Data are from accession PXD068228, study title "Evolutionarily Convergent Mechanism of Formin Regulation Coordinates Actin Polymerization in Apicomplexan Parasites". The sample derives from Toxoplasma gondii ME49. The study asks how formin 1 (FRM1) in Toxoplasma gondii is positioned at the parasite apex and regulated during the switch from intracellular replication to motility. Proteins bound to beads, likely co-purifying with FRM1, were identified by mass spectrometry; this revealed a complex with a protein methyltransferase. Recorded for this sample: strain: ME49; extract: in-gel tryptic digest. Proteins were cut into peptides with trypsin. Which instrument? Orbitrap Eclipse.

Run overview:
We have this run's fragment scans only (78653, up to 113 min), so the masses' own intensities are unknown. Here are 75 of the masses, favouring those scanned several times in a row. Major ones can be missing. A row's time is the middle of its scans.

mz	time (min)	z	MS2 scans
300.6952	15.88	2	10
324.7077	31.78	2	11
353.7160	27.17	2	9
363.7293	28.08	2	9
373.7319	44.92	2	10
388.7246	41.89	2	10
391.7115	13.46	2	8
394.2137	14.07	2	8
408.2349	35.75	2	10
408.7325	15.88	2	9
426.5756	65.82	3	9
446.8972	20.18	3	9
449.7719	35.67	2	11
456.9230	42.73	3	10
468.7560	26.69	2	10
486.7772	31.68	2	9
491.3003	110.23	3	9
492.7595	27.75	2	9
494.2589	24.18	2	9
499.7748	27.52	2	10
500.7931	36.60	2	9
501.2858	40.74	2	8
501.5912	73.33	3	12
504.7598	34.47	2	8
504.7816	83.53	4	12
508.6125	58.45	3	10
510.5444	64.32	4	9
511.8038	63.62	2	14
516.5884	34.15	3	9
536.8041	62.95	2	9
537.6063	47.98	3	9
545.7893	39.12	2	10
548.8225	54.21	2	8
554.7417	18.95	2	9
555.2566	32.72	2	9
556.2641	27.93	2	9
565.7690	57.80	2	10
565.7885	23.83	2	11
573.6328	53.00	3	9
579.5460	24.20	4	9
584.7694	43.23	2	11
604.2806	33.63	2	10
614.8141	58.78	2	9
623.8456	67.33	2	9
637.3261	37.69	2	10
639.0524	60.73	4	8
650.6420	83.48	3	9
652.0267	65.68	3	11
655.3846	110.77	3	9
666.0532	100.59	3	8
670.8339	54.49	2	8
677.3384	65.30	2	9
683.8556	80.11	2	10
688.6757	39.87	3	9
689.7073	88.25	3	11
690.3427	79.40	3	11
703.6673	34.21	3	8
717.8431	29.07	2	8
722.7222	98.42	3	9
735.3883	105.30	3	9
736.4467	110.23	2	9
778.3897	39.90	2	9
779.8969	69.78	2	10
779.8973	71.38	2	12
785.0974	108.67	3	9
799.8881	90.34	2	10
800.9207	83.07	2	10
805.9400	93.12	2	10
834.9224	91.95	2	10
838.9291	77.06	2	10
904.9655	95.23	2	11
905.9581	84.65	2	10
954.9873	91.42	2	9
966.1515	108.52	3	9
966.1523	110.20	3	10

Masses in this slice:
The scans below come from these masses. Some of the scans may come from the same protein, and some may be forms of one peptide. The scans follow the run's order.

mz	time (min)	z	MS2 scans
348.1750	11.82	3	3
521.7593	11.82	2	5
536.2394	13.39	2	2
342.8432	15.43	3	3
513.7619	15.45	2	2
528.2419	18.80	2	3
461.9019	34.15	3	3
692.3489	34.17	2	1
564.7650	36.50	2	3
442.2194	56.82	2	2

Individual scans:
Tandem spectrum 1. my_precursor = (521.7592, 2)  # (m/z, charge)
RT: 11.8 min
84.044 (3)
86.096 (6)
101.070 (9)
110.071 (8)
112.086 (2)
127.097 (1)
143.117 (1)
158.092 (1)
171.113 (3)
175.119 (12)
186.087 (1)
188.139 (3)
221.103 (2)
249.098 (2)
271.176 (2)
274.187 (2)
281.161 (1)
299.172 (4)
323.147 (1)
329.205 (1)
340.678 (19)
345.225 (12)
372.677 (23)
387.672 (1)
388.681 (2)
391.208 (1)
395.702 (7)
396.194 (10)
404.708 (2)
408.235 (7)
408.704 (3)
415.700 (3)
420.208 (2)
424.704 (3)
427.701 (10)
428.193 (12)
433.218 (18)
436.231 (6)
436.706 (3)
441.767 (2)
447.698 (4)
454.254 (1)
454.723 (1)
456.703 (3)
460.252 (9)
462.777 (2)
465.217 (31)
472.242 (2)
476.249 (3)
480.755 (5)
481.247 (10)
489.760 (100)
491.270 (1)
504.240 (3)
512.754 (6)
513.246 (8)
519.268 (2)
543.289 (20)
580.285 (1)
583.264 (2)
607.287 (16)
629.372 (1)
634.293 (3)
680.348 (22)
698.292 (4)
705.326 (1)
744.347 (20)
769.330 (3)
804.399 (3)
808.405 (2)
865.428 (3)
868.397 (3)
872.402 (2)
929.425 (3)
What each peak is:
- y1 +R, 175.119
- y2 +V, 274.187
- y3 +A, 345.225
- y4 +D, 460.252
- y5 +M[+15.9949], 607.287
- y6 +H, 744.347
- y6^2, 372.677
- y7 +Q, 872.402
- y7^2, 436.706
- y8 +G, 929.425
- y8^2, 465.217
- b2 +LG, 171.113
- b3 +Q, 299.172
- b4 +H, 436.231
- b5 +M[+15.9949], 583.264
- b6 +D, 698.292
- b7 +A, 769.330
- b8 +V, 868.397
- y1-NH3, 158.092
- y5-CH4SO, 543.289
- y6-CH4SO, 680.348
- y6-CH4SO^2, 340.678
- y7-CH4SO, 808.405
- y7-CH4SO^2, 404.708
- y7-H2O^2, 427.701
- y7-NH3^2, 428.193
- y8-CH4SO, 865.428
- y8-CH4SO^2, 433.218
- y8-NH3^2, 456.703
- b3-H2O, 281.161
- b5-CH4SO, 519.268
- b6-CH4SO, 634.293
- b8-CH4SO, 804.399
- a2, 143.117
- a3, 271.176
- a4, 408.235
- prec-CH4SO^2, 489.760
- prec-H2O^2, 512.754
- prec-NH3^2, 513.246
- internal GQ, 186.087
- internal GQH, 323.147
- immonium Q-NH3, 84.044
- immonium L/I, 86.096
- immonium Q, 101.070
- immonium H, 110.071
- immonium R-NH3, 112.086
Suggested sequence: LGQHM[+15.9949]DAVR
Confidence: 99%
Other candidates: none

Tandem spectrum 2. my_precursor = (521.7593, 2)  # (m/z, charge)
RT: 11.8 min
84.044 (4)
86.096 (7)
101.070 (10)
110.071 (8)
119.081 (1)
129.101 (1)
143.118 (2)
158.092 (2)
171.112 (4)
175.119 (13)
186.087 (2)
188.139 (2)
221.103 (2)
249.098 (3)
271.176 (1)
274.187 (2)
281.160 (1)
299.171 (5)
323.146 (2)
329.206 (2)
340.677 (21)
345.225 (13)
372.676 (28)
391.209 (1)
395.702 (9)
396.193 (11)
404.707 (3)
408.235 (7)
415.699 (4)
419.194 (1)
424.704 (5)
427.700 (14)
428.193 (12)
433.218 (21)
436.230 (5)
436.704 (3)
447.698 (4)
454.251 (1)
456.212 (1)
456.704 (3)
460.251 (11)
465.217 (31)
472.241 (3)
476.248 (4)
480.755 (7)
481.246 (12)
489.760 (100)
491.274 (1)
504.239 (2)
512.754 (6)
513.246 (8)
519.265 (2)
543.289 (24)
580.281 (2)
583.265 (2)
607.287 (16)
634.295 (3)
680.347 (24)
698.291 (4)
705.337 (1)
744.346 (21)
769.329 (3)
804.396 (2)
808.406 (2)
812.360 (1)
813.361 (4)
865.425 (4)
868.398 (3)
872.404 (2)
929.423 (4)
The same precursor as scan 1 and at about the same time. Recurring here: scan 1's y4, y5, y6, y6^2, y7, y7^2, y8 and y8^2.
What each peak is:
- y1 +R, 175.119
- y2 +V, 274.187
- y3 +A, 345.225
- y4 +D, 460.251
- y5 +M[+15.9949], 607.287
- y6 +H, 744.346
- y6^2, 372.676
- y7 +Q, 872.404
- y7^2, 436.704
- y8 +G, 929.423
- y8^2, 465.217
- b2 +LG, 171.112
- b3 +Q, 299.171
- b4 +H, 436.230
- b5 +M[+15.9949], 583.265
- b6 +D, 698.291
- b7 +A, 769.329
- b8 +V, 868.398
- y1-NH3, 158.092
- y5-CH4SO, 543.289
- y6-CH4SO, 680.347
- y6-CH4SO^2, 340.677
- y7-CH4SO, 808.406
- y7-CH4SO^2, 404.707
- y7-H2O^2, 427.700
- y7-NH3^2, 428.193
- y8-CH4SO, 865.425
- y8-CH4SO^2, 433.218
- y8-H2O^2, 456.212
- y8-NH3^2, 456.704
- b3-H2O, 281.160
- b5-CH4SO, 519.265
- b6-CH4SO, 634.295
- b8-CH4SO, 804.396
- a2, 143.118
- a3, 271.176
- a4, 408.235
- prec-CH4SO^2, 489.760
- prec-H2O^2, 512.754
- prec-NH3^2, 513.246
- internal GQ, 186.087
- internal GQH, 323.146
- immonium Q-NH3, 84.044
- immonium L/I, 86.096
- immonium Q, 101.070
- immonium H, 110.071
Suggested sequence: LGQHM[+15.9949]DAVR
Confidence: 99%
Other candidates: none

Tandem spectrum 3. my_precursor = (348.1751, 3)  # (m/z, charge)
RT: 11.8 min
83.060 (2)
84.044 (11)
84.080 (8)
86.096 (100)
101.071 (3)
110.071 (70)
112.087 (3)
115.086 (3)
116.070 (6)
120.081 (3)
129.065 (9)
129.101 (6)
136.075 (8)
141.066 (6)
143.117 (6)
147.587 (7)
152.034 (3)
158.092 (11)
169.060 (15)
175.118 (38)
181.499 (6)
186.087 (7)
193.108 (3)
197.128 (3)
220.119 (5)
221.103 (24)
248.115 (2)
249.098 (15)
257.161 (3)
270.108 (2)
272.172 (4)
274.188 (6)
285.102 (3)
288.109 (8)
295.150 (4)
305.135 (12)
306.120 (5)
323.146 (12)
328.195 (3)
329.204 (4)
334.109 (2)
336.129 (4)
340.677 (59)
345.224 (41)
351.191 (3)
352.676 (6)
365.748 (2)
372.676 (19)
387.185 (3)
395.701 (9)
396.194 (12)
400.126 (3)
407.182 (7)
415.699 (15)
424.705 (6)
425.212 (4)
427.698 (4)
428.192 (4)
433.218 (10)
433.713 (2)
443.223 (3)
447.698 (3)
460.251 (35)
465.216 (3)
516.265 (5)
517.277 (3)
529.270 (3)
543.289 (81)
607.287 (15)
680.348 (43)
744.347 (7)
The same neutral mass as scan 1, in a different charge state and at about the same time. Recurring here: scan 1's y1, y2, y3, y4, y5, y6, y6^2 and y8^2.
What each peak is:
- y1 +R, 175.118
- y2 +V, 274.188
- y3 +A, 345.224
- y4 +D, 460.251
- y5 +M[+15.9949], 607.287
- y6 +H, 744.347
- y6^2, 372.676
- y8^2 +GQ, 465.216
- y1-NH3, 158.092
- y2-NH3, 257.161
- y3-NH3, 328.195
- y4-NH3, 443.223
- y5-CH4SO, 543.289
- y6-CH4SO, 680.348
- y6-CH4SO^2, 340.677
- y7-H2O^2, 427.698
- y7-NH3^2, 428.192
- y8-CH4SO^2, 433.218
- a2, 143.117
- internal GQ, 186.087
- internal HM[+15.9949], 285.102
- internal GQH, 323.146
- internal M[+15.9949]DA, 334.109
- internal HM[+15.9949]D, 400.126
- immonium Q-NH3, 84.044
- immonium L/I, 86.096
- immonium Q, 101.071
- immonium H, 110.071
- immonium R-NH3, 112.087
Suggested sequence: LGQHM[+15.9949]DAVR
Confidence: 99%
Other candidates: none

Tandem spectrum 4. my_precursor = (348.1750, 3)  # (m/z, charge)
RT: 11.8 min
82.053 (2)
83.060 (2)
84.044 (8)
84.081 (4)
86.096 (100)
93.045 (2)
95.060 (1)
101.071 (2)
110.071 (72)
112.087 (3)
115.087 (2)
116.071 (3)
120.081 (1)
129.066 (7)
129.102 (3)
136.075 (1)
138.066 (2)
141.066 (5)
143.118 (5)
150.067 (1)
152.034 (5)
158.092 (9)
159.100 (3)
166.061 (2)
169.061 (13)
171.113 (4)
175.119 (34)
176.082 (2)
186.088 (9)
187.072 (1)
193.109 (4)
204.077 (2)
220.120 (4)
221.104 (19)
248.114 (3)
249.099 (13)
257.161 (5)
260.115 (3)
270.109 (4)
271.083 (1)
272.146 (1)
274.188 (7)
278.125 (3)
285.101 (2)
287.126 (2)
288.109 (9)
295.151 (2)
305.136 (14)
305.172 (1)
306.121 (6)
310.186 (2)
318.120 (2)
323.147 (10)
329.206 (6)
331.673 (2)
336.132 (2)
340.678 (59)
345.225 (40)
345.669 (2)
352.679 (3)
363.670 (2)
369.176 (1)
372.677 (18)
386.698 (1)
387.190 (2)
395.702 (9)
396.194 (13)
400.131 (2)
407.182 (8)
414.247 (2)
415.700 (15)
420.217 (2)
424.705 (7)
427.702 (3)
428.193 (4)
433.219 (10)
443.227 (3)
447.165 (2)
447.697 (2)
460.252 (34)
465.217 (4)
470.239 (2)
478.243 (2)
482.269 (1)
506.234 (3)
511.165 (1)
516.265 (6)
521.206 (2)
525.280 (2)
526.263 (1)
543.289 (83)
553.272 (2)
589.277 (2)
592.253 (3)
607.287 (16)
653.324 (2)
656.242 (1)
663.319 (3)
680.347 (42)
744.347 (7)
The same precursor as scan 3 and at about the same time. Recurring here: scan 3's y1, y2, y3, y4, y5, y6, y6^2 and y8^2.
What each peak is:
- y1 +R, 175.119
- y2 +V, 274.188
- y3 +A, 345.225
- y4 +D, 460.252
- y5 +M[+15.9949], 607.287
- y6 +H, 744.347
- y6^2, 372.677
- y8^2 +GQ, 465.217
- b2 +LG, 171.113
- y1-NH3, 158.092
- y2-NH3, 257.161
- y4-NH3, 443.227
- y5-CH4SO, 543.289
- y5-H2O, 589.277
- y6-CH4SO, 680.347
- y6-CH4SO^2, 340.678
- y6-H2O^2, 363.670
- y7-H2O^2, 427.702
- y7-NH3^2, 428.193
- y8-CH4SO^2, 433.219
- a2, 143.118
- internal GQ, 186.088
- internal DA, 187.072
- internal HM[+15.9949], 285.101
- internal GQH, 323.147
- internal HM[+15.9949]D, 400.131
- immonium Q-NH3, 84.044
- immonium L/I, 86.096
- immonium Q, 101.071
- immonium H, 110.071
- immonium R-NH3, 112.087
Suggested sequence: LGQHM[+15.9949]DAVR
Confidence: 99%
Other candidates: none

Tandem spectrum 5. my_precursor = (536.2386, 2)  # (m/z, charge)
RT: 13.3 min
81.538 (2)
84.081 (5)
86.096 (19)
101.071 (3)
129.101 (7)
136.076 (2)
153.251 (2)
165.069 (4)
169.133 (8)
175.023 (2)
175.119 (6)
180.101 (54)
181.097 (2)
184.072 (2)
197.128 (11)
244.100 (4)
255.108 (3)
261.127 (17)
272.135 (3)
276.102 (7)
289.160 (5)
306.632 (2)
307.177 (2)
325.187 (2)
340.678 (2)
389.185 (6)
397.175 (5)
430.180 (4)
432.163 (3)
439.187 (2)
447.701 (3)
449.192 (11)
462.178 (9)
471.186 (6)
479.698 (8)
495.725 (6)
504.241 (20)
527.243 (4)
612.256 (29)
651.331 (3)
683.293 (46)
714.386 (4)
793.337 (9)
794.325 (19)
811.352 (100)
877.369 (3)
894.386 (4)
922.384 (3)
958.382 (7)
What each peak is:
- y1 +R, 175.119
- y2 +N, 289.160
- y3 +C[+57.0215], 449.192
- y4 +Y, 612.256
- y4^2, 306.632
- y5 +A, 683.293
- y6 +Q, 811.352
- y7 +M[+15.9949], 958.382
- y7^2, 479.698
- b2 +LM[+15.9949], 261.127
- b3 +Q, 389.185
- y2-NH3, 272.135
- y3-NH3, 432.163
- y6-NH3, 794.325
- y7-CH4SO, 894.386
- y7-CH4SO^2, 447.701
- y7-NH3^2, 471.186
- b2-CH4SO, 197.128
- b3-CH4SO, 325.187
- prec-CH4SO^2, 504.241
- internal M[+15.9949]Q, 276.102
- immonium L/I, 86.096
- immonium Q, 101.071
- immonium Y, 136.076
Suggested sequence: LM[+15.9949]QAYC[+57.0215]NR
Confidence: 99%
Other candidates: none

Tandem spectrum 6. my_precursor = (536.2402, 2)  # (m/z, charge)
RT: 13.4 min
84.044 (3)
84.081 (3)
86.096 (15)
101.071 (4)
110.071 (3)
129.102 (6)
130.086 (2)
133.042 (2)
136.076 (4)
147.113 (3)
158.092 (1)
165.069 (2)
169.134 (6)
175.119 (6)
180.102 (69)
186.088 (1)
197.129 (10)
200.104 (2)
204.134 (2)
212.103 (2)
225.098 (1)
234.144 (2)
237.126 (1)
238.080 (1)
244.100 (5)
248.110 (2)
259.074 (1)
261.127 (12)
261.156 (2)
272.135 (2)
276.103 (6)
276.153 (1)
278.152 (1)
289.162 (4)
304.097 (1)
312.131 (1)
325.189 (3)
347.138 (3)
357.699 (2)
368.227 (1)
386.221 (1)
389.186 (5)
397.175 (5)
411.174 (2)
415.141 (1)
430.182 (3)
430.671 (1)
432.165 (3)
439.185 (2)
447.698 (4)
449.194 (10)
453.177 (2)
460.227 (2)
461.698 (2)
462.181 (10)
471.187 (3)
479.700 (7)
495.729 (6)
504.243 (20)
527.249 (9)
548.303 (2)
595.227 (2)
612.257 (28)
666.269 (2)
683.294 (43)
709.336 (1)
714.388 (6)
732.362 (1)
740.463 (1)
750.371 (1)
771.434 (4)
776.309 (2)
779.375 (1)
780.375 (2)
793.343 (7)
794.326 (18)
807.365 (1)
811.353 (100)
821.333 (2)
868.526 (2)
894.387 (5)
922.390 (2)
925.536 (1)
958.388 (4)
Same precursor as scan 5 and at about the same time. Recurring here: that scan's y1, y2, y3, y4, y5, y6, y7 and y7^2.
What each peak is:
- y1 +R, 175.119
- y2 +N, 289.162
- y3 +C[+57.0215], 449.194
- y4 +Y, 612.257
- y5 +A, 683.294
- y6 +Q, 811.353
- y7 +M[+15.9949], 958.388
- y7^2, 479.700
- b2 +LM[+15.9949], 261.127
- b3 +Q, 389.186
- b4 +A, 460.227
- y1-NH3, 158.092
- y2-NH3, 272.135
- y3-NH3, 432.165
- y4-NH3, 595.227
- y5-NH3, 666.269
- y6-NH3, 794.326
- y7-CH4SO, 894.387
- y7-CH4SO^2, 447.698
- y7-NH3^2, 471.187
- b2-CH4SO, 197.129
- b3-CH4SO, 325.189
- prec-CH4SO^2, 504.243
- internal QA, 200.104
- internal M[+15.9949]Q, 276.103
- internal M[+15.9949]QA, 347.138
- immonium Q-NH3, 84.044
- immonium L/I, 86.096
- immonium Q, 101.071
- immonium C(cam), 133.042
- immonium Y, 136.076
Suggested sequence: LM[+15.9949]QAYC[+57.0215]NR
Confidence: 99%
Other candidates: none

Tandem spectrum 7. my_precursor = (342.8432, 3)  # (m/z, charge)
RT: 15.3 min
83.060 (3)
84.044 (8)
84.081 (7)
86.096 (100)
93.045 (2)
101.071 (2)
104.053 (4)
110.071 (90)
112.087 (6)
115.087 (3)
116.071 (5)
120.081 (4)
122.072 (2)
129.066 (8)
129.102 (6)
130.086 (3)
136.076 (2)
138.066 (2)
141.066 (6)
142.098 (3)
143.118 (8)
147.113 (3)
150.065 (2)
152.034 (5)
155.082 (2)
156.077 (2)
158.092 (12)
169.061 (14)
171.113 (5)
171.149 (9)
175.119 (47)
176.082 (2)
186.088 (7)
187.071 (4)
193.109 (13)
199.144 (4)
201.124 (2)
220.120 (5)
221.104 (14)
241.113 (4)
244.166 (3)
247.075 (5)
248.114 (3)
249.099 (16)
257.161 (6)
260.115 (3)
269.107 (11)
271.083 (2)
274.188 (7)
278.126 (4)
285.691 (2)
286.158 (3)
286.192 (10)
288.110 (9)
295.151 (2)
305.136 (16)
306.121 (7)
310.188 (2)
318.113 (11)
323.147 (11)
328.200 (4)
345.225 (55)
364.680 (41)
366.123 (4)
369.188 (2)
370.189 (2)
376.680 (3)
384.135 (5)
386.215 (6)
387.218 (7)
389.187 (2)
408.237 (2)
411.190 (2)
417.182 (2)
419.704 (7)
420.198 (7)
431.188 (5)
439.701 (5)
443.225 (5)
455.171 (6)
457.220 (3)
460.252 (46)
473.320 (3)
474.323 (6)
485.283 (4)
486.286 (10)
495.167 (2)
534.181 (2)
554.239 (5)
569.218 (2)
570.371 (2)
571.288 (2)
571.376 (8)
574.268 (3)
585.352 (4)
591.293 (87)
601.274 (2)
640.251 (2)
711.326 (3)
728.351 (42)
Against scan 4, the neutral mass is about 16.00 Da lighter. The peaks in common include that scan's b2, y1, y2, y3 and y4. Shifted by that mass, divided by the ion's charge: that scan's y5 to 591.293, y6 to 728.351, y6^2 to 364.680, y8^2 to 457.220.
What each peak is:
- y1 +R, 175.119
- y2 +V, 274.188
- y3 +A, 345.225
- y4 +D, 460.252
- y5 +M, 591.293
- y6 +H, 728.351
- y6^2, 364.680
- y8^2 +GQ, 457.220
- b2 +LG, 171.113
- y1-NH3, 158.092
- y2-NH3, 257.161
- y3-NH3, 328.200
- y4-NH3, 443.225
- y5-NH3, 574.268
- y6-NH3, 711.326
- y7-H2O^2, 419.704
- y7-NH3^2, 420.198
- a2, 143.118
- internal GQ, 186.088
- internal DA, 187.071
- internal HM-CO, 241.113
- internal MD, 247.075
- internal HM, 269.107
- internal MDA, 318.113
- internal GQH, 323.147
- internal HMD, 384.135
- internal MDAV, 417.182
- internal HMDA, 455.171
- immonium Q-NH3, 84.044
- immonium L/I, 86.096
- immonium Q, 101.071
- immonium M, 104.053
- immonium H, 110.071
- immonium R-NH3, 112.087
Suggested sequence: LGQHMDAVR
Confidence: 99%
Other candidates: none

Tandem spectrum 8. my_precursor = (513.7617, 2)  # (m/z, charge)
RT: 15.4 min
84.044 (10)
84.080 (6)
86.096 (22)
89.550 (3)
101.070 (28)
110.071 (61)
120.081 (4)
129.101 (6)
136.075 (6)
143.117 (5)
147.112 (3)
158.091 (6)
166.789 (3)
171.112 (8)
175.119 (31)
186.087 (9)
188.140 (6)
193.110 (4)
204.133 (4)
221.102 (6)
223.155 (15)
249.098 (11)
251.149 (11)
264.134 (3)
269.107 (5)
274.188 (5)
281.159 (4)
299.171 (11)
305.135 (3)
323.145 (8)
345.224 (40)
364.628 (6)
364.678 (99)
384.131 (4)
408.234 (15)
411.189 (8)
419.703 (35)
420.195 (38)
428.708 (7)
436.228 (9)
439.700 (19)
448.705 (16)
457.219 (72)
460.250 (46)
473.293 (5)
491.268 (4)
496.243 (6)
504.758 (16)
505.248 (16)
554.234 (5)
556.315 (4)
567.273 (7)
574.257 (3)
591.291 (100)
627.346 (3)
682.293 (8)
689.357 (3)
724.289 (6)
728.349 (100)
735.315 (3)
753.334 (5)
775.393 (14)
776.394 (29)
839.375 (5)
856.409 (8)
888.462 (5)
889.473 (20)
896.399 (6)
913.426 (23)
The same neutral mass as scan 7, in a different charge state and at about the same time. Shared peaks include that scan's y1, y2, y3, y4, y5, y6, y6^2 and y8^2.
What each peak is:
- y1 +R, 175.119
- y2 +V, 274.188
- y3 +A, 345.224
- y4 +D, 460.250
- y5 +M, 591.291
- y6 +H, 728.349
- y6^2, 364.678
- y7 +Q, 856.409
- y7^2, 428.708
- y8 +G, 913.426
- y8^2, 457.219
- b2 +LG, 171.112
- b3 +Q, 299.171
- b4 +H, 436.228
- b5 +M, 567.273
- b6 +D, 682.293
- b7 +A, 753.334
- y1-NH3, 158.091
- y7-NH3, 839.375
- y7-H2O^2, 419.703
- y7-NH3^2, 420.195
- y8-NH3, 896.399
- y8-NH3^2, 448.705
- b3-H2O, 281.159
- a2, 143.117
- a4, 408.234
- prec-H2O^2, 504.758
- prec-NH3^2, 505.248
- internal GQ, 186.087
- internal HM, 269.107
- internal GQH, 323.145
- internal HMD, 384.131
- immonium Q-NH3, 84.044
- immonium L/I, 86.096
- immonium Q, 101.070
- immonium H, 110.071
Suggested sequence: LGQHMDAVR
Confidence: 99%
Other candidates: none

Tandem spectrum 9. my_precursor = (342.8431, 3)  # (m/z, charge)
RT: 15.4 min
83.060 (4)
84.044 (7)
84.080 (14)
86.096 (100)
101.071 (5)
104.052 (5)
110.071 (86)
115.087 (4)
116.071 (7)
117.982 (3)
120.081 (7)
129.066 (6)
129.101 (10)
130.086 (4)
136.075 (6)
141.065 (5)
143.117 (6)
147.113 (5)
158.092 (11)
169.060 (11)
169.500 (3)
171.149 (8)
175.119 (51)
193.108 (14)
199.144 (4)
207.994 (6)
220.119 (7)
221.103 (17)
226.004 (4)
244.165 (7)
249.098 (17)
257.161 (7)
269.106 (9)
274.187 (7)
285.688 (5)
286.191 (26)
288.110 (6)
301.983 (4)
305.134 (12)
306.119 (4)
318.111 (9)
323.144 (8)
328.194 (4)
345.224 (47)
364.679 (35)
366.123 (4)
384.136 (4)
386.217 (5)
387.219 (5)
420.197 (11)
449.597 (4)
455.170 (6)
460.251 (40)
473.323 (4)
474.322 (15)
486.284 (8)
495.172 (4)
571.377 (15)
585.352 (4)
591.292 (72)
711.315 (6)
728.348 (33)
The same precursor as scan 7 and at about the same time. Shared peaks include that scan's y1, y2, y3, y4, y5, y6 and y6^2.
What each peak is:
- y1 +R, 175.119
- y2 +V, 274.187
- y3 +A, 345.224
- y4 +D, 460.251
- y5 +M, 591.292
- y6 +H, 728.348
- y6^2, 364.679
- y1-NH3, 158.092
- y2-NH3, 257.161
- y3-NH3, 328.194
- y7-NH3^2, 420.197
- a2, 143.117
- internal HM, 269.106
- internal MDA, 318.111
- internal GQH, 323.144
- internal HMD, 384.136
- internal HMDA, 455.170
- immonium Q-NH3, 84.044
- immonium L/I, 86.096
- immonium Q, 101.071
- immonium M, 104.052
- immonium H, 110.071
Suggested sequence: LGQHMDAVR
Confidence: 99%
Other candidates: none

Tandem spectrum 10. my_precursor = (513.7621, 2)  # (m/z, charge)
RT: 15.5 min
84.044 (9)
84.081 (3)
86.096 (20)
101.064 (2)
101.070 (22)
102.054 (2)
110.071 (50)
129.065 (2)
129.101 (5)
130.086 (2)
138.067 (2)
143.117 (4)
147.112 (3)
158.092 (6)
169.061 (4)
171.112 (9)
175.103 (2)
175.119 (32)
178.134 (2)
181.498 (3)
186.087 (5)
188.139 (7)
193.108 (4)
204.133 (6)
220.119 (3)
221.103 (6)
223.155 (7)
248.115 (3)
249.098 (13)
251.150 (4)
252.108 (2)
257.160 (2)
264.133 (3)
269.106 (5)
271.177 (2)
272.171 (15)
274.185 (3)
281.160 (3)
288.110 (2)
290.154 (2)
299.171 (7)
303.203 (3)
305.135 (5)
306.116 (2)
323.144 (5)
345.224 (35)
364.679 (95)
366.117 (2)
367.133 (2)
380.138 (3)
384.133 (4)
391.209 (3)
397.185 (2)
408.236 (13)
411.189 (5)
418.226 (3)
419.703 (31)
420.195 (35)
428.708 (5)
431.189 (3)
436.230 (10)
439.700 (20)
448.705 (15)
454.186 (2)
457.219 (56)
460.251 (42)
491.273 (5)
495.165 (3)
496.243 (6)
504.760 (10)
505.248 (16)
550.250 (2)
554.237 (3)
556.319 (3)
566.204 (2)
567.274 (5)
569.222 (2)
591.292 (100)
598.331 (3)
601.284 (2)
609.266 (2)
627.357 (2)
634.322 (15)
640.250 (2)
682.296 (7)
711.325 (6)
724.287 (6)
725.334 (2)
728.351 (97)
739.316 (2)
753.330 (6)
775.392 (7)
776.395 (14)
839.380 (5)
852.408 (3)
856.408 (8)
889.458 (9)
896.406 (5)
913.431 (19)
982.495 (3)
The same precursor as scan 8 and at about the same time. The peaks in common include that scan's y4, y5, y6, y6^2, y7, y7^2, y8 and y8^2.
What each peak is:
- y1 +R, 175.119
- y2 +V, 274.185
- y3 +A, 345.224
- y4 +D, 460.251
- y5 +M, 591.292
- y6 +H, 728.351
- y6^2, 364.679
- y7 +Q, 856.408
- y7^2, 428.708
- y8 +G, 913.431
- y8^2, 457.219
- b2 +LG, 171.112
- b3 +Q, 299.171
- b4 +H, 436.230
- b5 +M, 567.274
- b6 +D, 682.296
- b7 +A, 753.330
- b8 +V, 852.408
- y1-NH3, 158.092
- y2-NH3, 257.160
- y6-NH3, 711.325
- y7-NH3, 839.380
- y7-H2O^2, 419.703
- y7-NH3^2, 420.195
- y8-NH3, 896.406
- y8-NH3^2, 448.705
- b3-H2O, 281.160
- a2, 143.117
- a3, 271.177
- a4, 408.236
- a7, 725.334
- prec-H2O^2, 504.760
- prec-NH3^2, 505.248
- internal GQ, 186.087
- internal HM, 269.106
- internal GQH, 323.144
- internal HMD, 384.133
- internal GQHM, 454.186
- immonium Q-NH3, 84.044
- immonium L/I, 86.096
- immonium Q, 101.070
- immonium H, 110.071
Suggested sequence: LGQHMDAVR
Confidence: 99%
Other candidates: none

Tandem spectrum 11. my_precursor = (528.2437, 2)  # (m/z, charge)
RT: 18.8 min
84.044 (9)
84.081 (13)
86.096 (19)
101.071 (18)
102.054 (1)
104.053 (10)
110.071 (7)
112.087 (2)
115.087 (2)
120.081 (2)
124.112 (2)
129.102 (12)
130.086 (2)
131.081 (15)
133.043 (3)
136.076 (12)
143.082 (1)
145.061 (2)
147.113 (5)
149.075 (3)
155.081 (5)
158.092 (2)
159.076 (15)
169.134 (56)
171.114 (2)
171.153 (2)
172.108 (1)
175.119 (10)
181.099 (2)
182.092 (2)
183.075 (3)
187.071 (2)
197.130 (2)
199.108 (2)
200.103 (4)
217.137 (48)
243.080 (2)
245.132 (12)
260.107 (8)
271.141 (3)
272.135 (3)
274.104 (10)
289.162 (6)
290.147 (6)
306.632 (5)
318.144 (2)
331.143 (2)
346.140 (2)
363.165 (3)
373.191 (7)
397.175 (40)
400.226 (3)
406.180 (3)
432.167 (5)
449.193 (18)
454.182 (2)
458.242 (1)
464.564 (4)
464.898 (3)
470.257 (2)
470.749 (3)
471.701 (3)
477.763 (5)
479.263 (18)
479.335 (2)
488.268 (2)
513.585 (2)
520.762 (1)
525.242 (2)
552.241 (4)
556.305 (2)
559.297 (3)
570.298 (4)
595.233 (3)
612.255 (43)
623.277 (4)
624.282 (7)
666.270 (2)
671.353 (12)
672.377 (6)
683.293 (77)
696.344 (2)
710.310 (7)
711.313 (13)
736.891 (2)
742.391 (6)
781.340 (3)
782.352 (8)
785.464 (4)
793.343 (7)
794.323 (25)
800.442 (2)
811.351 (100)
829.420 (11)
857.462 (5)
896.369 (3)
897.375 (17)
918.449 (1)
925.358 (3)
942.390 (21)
Relative to scan 5, this peptide measures about 15.99 Da lighter. Recurring here: scan 5's y1, y2, y3, y4, y4^2, y5 and y6. Moved by the same mass, divided by the ion's charge: scan 5's b2 to 245.132, b3 to 373.191, y7 to 942.390, y7^2 to 471.701.
What each peak is:
- y1 +R, 175.119
- y2 +N, 289.162
- y3 +C[+57.0215], 449.193
- y4 +Y, 612.255
- y4^2, 306.632
- y5 +A, 683.293
- y6 +Q, 811.351
- y6^2, 406.180
- y7 +M, 942.390
- y7^2, 471.701
- b2 +LM, 245.132
- b3 +Q, 373.191
- y1-NH3, 158.092
- y2-NH3, 272.135
- y3-NH3, 432.167
- y4-NH3, 595.233
- y5-NH3, 666.270
- y6-NH3, 794.323
- y7-NH3, 925.358
- a2, 217.137
- internal QA-CO, 172.108
- internal QA, 200.103
- internal MQ, 260.107
- internal MQA, 331.143
- internal QAY, 363.165
- immonium Q-NH3, 84.044
- immonium L/I, 86.096
- immonium Q, 101.071
- immonium M, 104.053
- immonium R-NH3, 112.087
- immonium C(cam), 133.043
- immonium Y, 136.076
Suggested sequence: LMQAYC[+57.0215]NR
Confidence: 99%
Other candidates: none

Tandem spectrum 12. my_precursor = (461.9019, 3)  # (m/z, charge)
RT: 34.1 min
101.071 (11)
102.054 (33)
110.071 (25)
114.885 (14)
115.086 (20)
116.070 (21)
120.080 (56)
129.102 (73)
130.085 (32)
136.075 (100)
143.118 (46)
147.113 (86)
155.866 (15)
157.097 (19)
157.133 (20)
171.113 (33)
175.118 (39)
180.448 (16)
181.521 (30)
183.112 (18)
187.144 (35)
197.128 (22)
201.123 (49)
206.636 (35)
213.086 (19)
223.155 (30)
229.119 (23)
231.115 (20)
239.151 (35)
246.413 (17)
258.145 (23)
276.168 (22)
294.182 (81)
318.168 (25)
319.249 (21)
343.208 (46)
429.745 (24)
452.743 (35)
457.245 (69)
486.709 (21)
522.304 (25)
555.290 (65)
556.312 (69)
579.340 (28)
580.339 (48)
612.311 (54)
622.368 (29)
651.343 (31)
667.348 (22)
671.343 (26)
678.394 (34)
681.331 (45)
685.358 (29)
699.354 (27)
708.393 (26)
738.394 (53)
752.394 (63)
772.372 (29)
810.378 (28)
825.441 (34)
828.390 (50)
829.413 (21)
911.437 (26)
What each peak is:
- y1 +K, 147.113
- y2 +F, 294.182
- y3 +Y, 457.245
- y4 +V, 556.312
- y5 +E, 685.358
- y7 +GS, 829.413
- b3 +VRS, 343.208
- b5 +PD, 555.290
- b6 +G, 612.311
- b7 +S, 699.354
- b8 +E, 828.390
- y1-H2O, 129.102
- y1-NH3, 130.085
- y5-H2O, 667.348
- b2-NH3, 239.151
- b2-NH3^2, 120.080
- b7-H2O, 681.331
- b8-H2O, 810.378
- internal EV-CO, 201.123
- internal PD, 213.086
- internal EV, 229.119
- immonium E, 102.054
- immonium Y, 136.075
Suggested sequence: VRSPDGSEVYFK
Confidence: 99%
Other candidates: none

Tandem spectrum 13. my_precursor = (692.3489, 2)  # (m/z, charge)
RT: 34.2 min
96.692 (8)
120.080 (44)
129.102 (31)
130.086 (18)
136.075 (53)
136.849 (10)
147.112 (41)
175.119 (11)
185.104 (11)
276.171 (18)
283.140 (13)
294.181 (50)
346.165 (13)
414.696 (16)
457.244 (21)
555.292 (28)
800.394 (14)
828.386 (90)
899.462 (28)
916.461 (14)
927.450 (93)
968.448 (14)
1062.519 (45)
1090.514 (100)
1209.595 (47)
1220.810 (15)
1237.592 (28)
The same neutral mass as scan 12, in a different charge state and at about the same time. Shared peaks include that scan's b5, b8, y1, y2 and y3.
What each peak is:
- y1 +K, 147.112
- y2 +F, 294.181
- y3 +Y, 457.244
- b5, 555.292
- b8 +GSE, 828.386
- b8^2, 414.696
- b9 +V, 927.450
- b10 +Y, 1090.514
- b11 +F, 1237.592
- y1-H2O, 129.102
- y1-NH3, 130.086
- y2-H2O, 276.171
- a8, 800.394
- a9, 899.462
- a10, 1062.519
- a11, 1209.595
- immonium F, 120.080
- immonium Y, 136.075
Suggested sequence: VRSPDGSEVYFK
Confidence: 90%
Other candidates: none

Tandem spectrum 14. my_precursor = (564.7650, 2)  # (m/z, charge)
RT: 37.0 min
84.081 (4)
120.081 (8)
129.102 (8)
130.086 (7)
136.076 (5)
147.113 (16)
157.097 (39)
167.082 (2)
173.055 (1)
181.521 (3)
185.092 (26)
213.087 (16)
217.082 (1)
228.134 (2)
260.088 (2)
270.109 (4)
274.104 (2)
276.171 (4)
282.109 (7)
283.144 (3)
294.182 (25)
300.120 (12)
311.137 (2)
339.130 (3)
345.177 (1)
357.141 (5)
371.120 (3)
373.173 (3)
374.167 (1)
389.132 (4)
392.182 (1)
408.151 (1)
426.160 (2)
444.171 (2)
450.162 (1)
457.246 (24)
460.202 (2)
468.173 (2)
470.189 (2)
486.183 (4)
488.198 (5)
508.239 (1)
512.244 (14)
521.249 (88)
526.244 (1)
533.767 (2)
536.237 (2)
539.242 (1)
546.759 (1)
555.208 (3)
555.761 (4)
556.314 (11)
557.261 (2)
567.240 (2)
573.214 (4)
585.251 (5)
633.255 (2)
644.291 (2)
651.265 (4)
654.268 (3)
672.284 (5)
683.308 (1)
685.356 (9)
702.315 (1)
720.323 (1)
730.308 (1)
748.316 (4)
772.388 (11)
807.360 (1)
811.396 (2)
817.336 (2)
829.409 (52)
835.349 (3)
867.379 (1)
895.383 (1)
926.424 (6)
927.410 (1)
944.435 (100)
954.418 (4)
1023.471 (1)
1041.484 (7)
Compared with scan 13, this peptide measures about 255.17 Da lighter. The peaks in common include scan 13's y1, y2 and y3. Moved by the same mass: scan 13's b5 to 300.120 (b3 here), b8 to 573.214 (b6 here), b9 to 672.284 (b7 here), b10 to 835.349 (b8 here).
What each peak is:
- y1 +K, 147.113
- y2 +F, 294.182
- y3 +Y, 457.246
- y4 +V, 556.314
- y5 +E, 685.356
- y6 +S, 772.388
- y7 +G, 829.409
- y8 +D, 944.435
- y9 +P, 1041.484
- y9^2, 521.249
- b2 +SP, 185.092
- b3 +D, 300.120
- b4 +G, 357.141
- b5 +S, 444.171
- b6 +E, 573.214
- b7 +V, 672.284
- b8 +Y, 835.349
- y1-H2O, 129.102
- y1-NH3, 130.086
- y2-H2O, 276.171
- y7-H2O, 811.396
- y8-H2O, 926.424
- y8-NH3, 927.410
- y9-H2O, 1023.471
- y9-H2O^2, 512.244
- b2-H2O, 167.082
- b3-H2O, 282.109
- b4-H2O, 339.130
- b5-H2O, 426.160
- b6-H2O, 555.208
- b7-H2O, 654.268
- b8-H2O, 817.336
- a2, 157.097
- a7, 644.291
- prec-H2O^2, 555.761
- internal DG, 173.055
- internal PD, 213.087
- internal SE, 217.082
- internal DGS, 260.088
- internal PDG, 270.109
- internal GSE, 274.104
- internal YF-CO, 283.144
- internal YF, 311.137
- internal GSEV, 373.173
- internal DGSE, 389.132
- internal EVY, 392.182
- internal PDGSE, 486.183
- internal PDGSEV, 585.251
- immonium K-NH3, 84.081
- immonium F, 120.081
- immonium Y, 136.076
Suggested sequence: SPDGSEVYFK
Confidence: 99%
Other candidates: none

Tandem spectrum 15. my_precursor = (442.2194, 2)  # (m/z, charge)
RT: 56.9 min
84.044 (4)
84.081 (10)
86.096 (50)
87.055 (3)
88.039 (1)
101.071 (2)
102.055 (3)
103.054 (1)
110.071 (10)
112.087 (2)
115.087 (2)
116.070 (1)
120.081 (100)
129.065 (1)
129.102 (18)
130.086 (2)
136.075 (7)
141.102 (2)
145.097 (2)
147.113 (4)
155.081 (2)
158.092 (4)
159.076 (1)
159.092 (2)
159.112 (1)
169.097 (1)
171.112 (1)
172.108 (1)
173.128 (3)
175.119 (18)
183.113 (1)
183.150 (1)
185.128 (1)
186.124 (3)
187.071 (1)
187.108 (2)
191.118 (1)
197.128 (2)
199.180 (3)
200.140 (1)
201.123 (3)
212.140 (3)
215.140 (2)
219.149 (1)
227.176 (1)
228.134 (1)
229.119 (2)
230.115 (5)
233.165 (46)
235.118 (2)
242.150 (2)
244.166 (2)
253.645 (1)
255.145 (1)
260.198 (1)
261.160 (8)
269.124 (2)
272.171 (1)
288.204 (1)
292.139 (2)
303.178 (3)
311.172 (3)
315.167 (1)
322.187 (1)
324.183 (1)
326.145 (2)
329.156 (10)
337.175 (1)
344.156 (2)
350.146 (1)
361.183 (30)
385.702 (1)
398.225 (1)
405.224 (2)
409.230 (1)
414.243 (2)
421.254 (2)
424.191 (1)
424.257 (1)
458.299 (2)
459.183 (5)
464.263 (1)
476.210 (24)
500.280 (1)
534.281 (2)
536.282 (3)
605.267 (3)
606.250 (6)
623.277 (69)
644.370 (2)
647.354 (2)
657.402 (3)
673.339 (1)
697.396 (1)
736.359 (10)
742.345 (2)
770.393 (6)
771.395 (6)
What each peak is:
- y1 +R, 175.119
- y3 +GE, 361.183
- y4 +D, 476.210
- y5 +F, 623.277
- y6 +L, 736.359
- b2 +FL, 261.160
- y1-NH3, 158.092
- y3-NH3, 344.156
- y4-NH3, 459.183
- y5-H2O, 605.267
- y5-NH3, 606.250
- a2, 233.165
- internal GE-CO, 159.076
- internal GE, 187.071
- immonium E-H2O, 84.044
- immonium L/I, 86.096
- immonium D, 88.039
- immonium E, 102.055
- immonium R-NH3, 112.087
- immonium F, 120.081
Suggested sequence: FLFDGER
Confidence: 99%
Other candidates: none

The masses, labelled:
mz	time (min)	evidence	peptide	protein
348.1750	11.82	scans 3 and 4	LGQHM[+15.9949]DAVR	Small ubiquitin family modifier, putative (A0A125YUS8)
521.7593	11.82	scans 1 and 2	LGQHM[+15.9949]DAVR	Small ubiquitin family modifier, putative (A0A125YUS8)
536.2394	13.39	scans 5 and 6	LM[+15.9949]QAYC[+57.0215]NR	Small ubiquitin family modifier, putative (A0A125YUS8)
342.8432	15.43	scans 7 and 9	LGQHMDAVR	Small ubiquitin family modifier, putative (A0A125YUS8)
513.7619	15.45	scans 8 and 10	LGQHMDAVR	Small ubiquitin family modifier, putative (A0A125YUS8)
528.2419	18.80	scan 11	LMQAYC[+57.0215]NR	Small ubiquitin family modifier, putative (A0A125YUS8)
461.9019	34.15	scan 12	VRSPDGSEVYFK	Small ubiquitin family modifier, putative (A0A125YUS8)
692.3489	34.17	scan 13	VRSPDGSEVYFK	Small ubiquitin family modifier, putative (A0A125YUS8)
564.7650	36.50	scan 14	SPDGSEVYFK	Small ubiquitin family modifier, putative (A0A125YUS8)
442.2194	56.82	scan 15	FLFDGER	Small ubiquitin family modifier, putative (A0A125YUS8)

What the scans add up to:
- Scans 1, 2, 3, 4, 5, 6, 7, 8, 9, 10, 11, 12, 13, 14 and 15: 5 peptides of Small ubiquitin family modifier, putative (TGME49_266460, A0A125YUS8). These scans cover residues 19-30 and 40-63 of its 91 residues.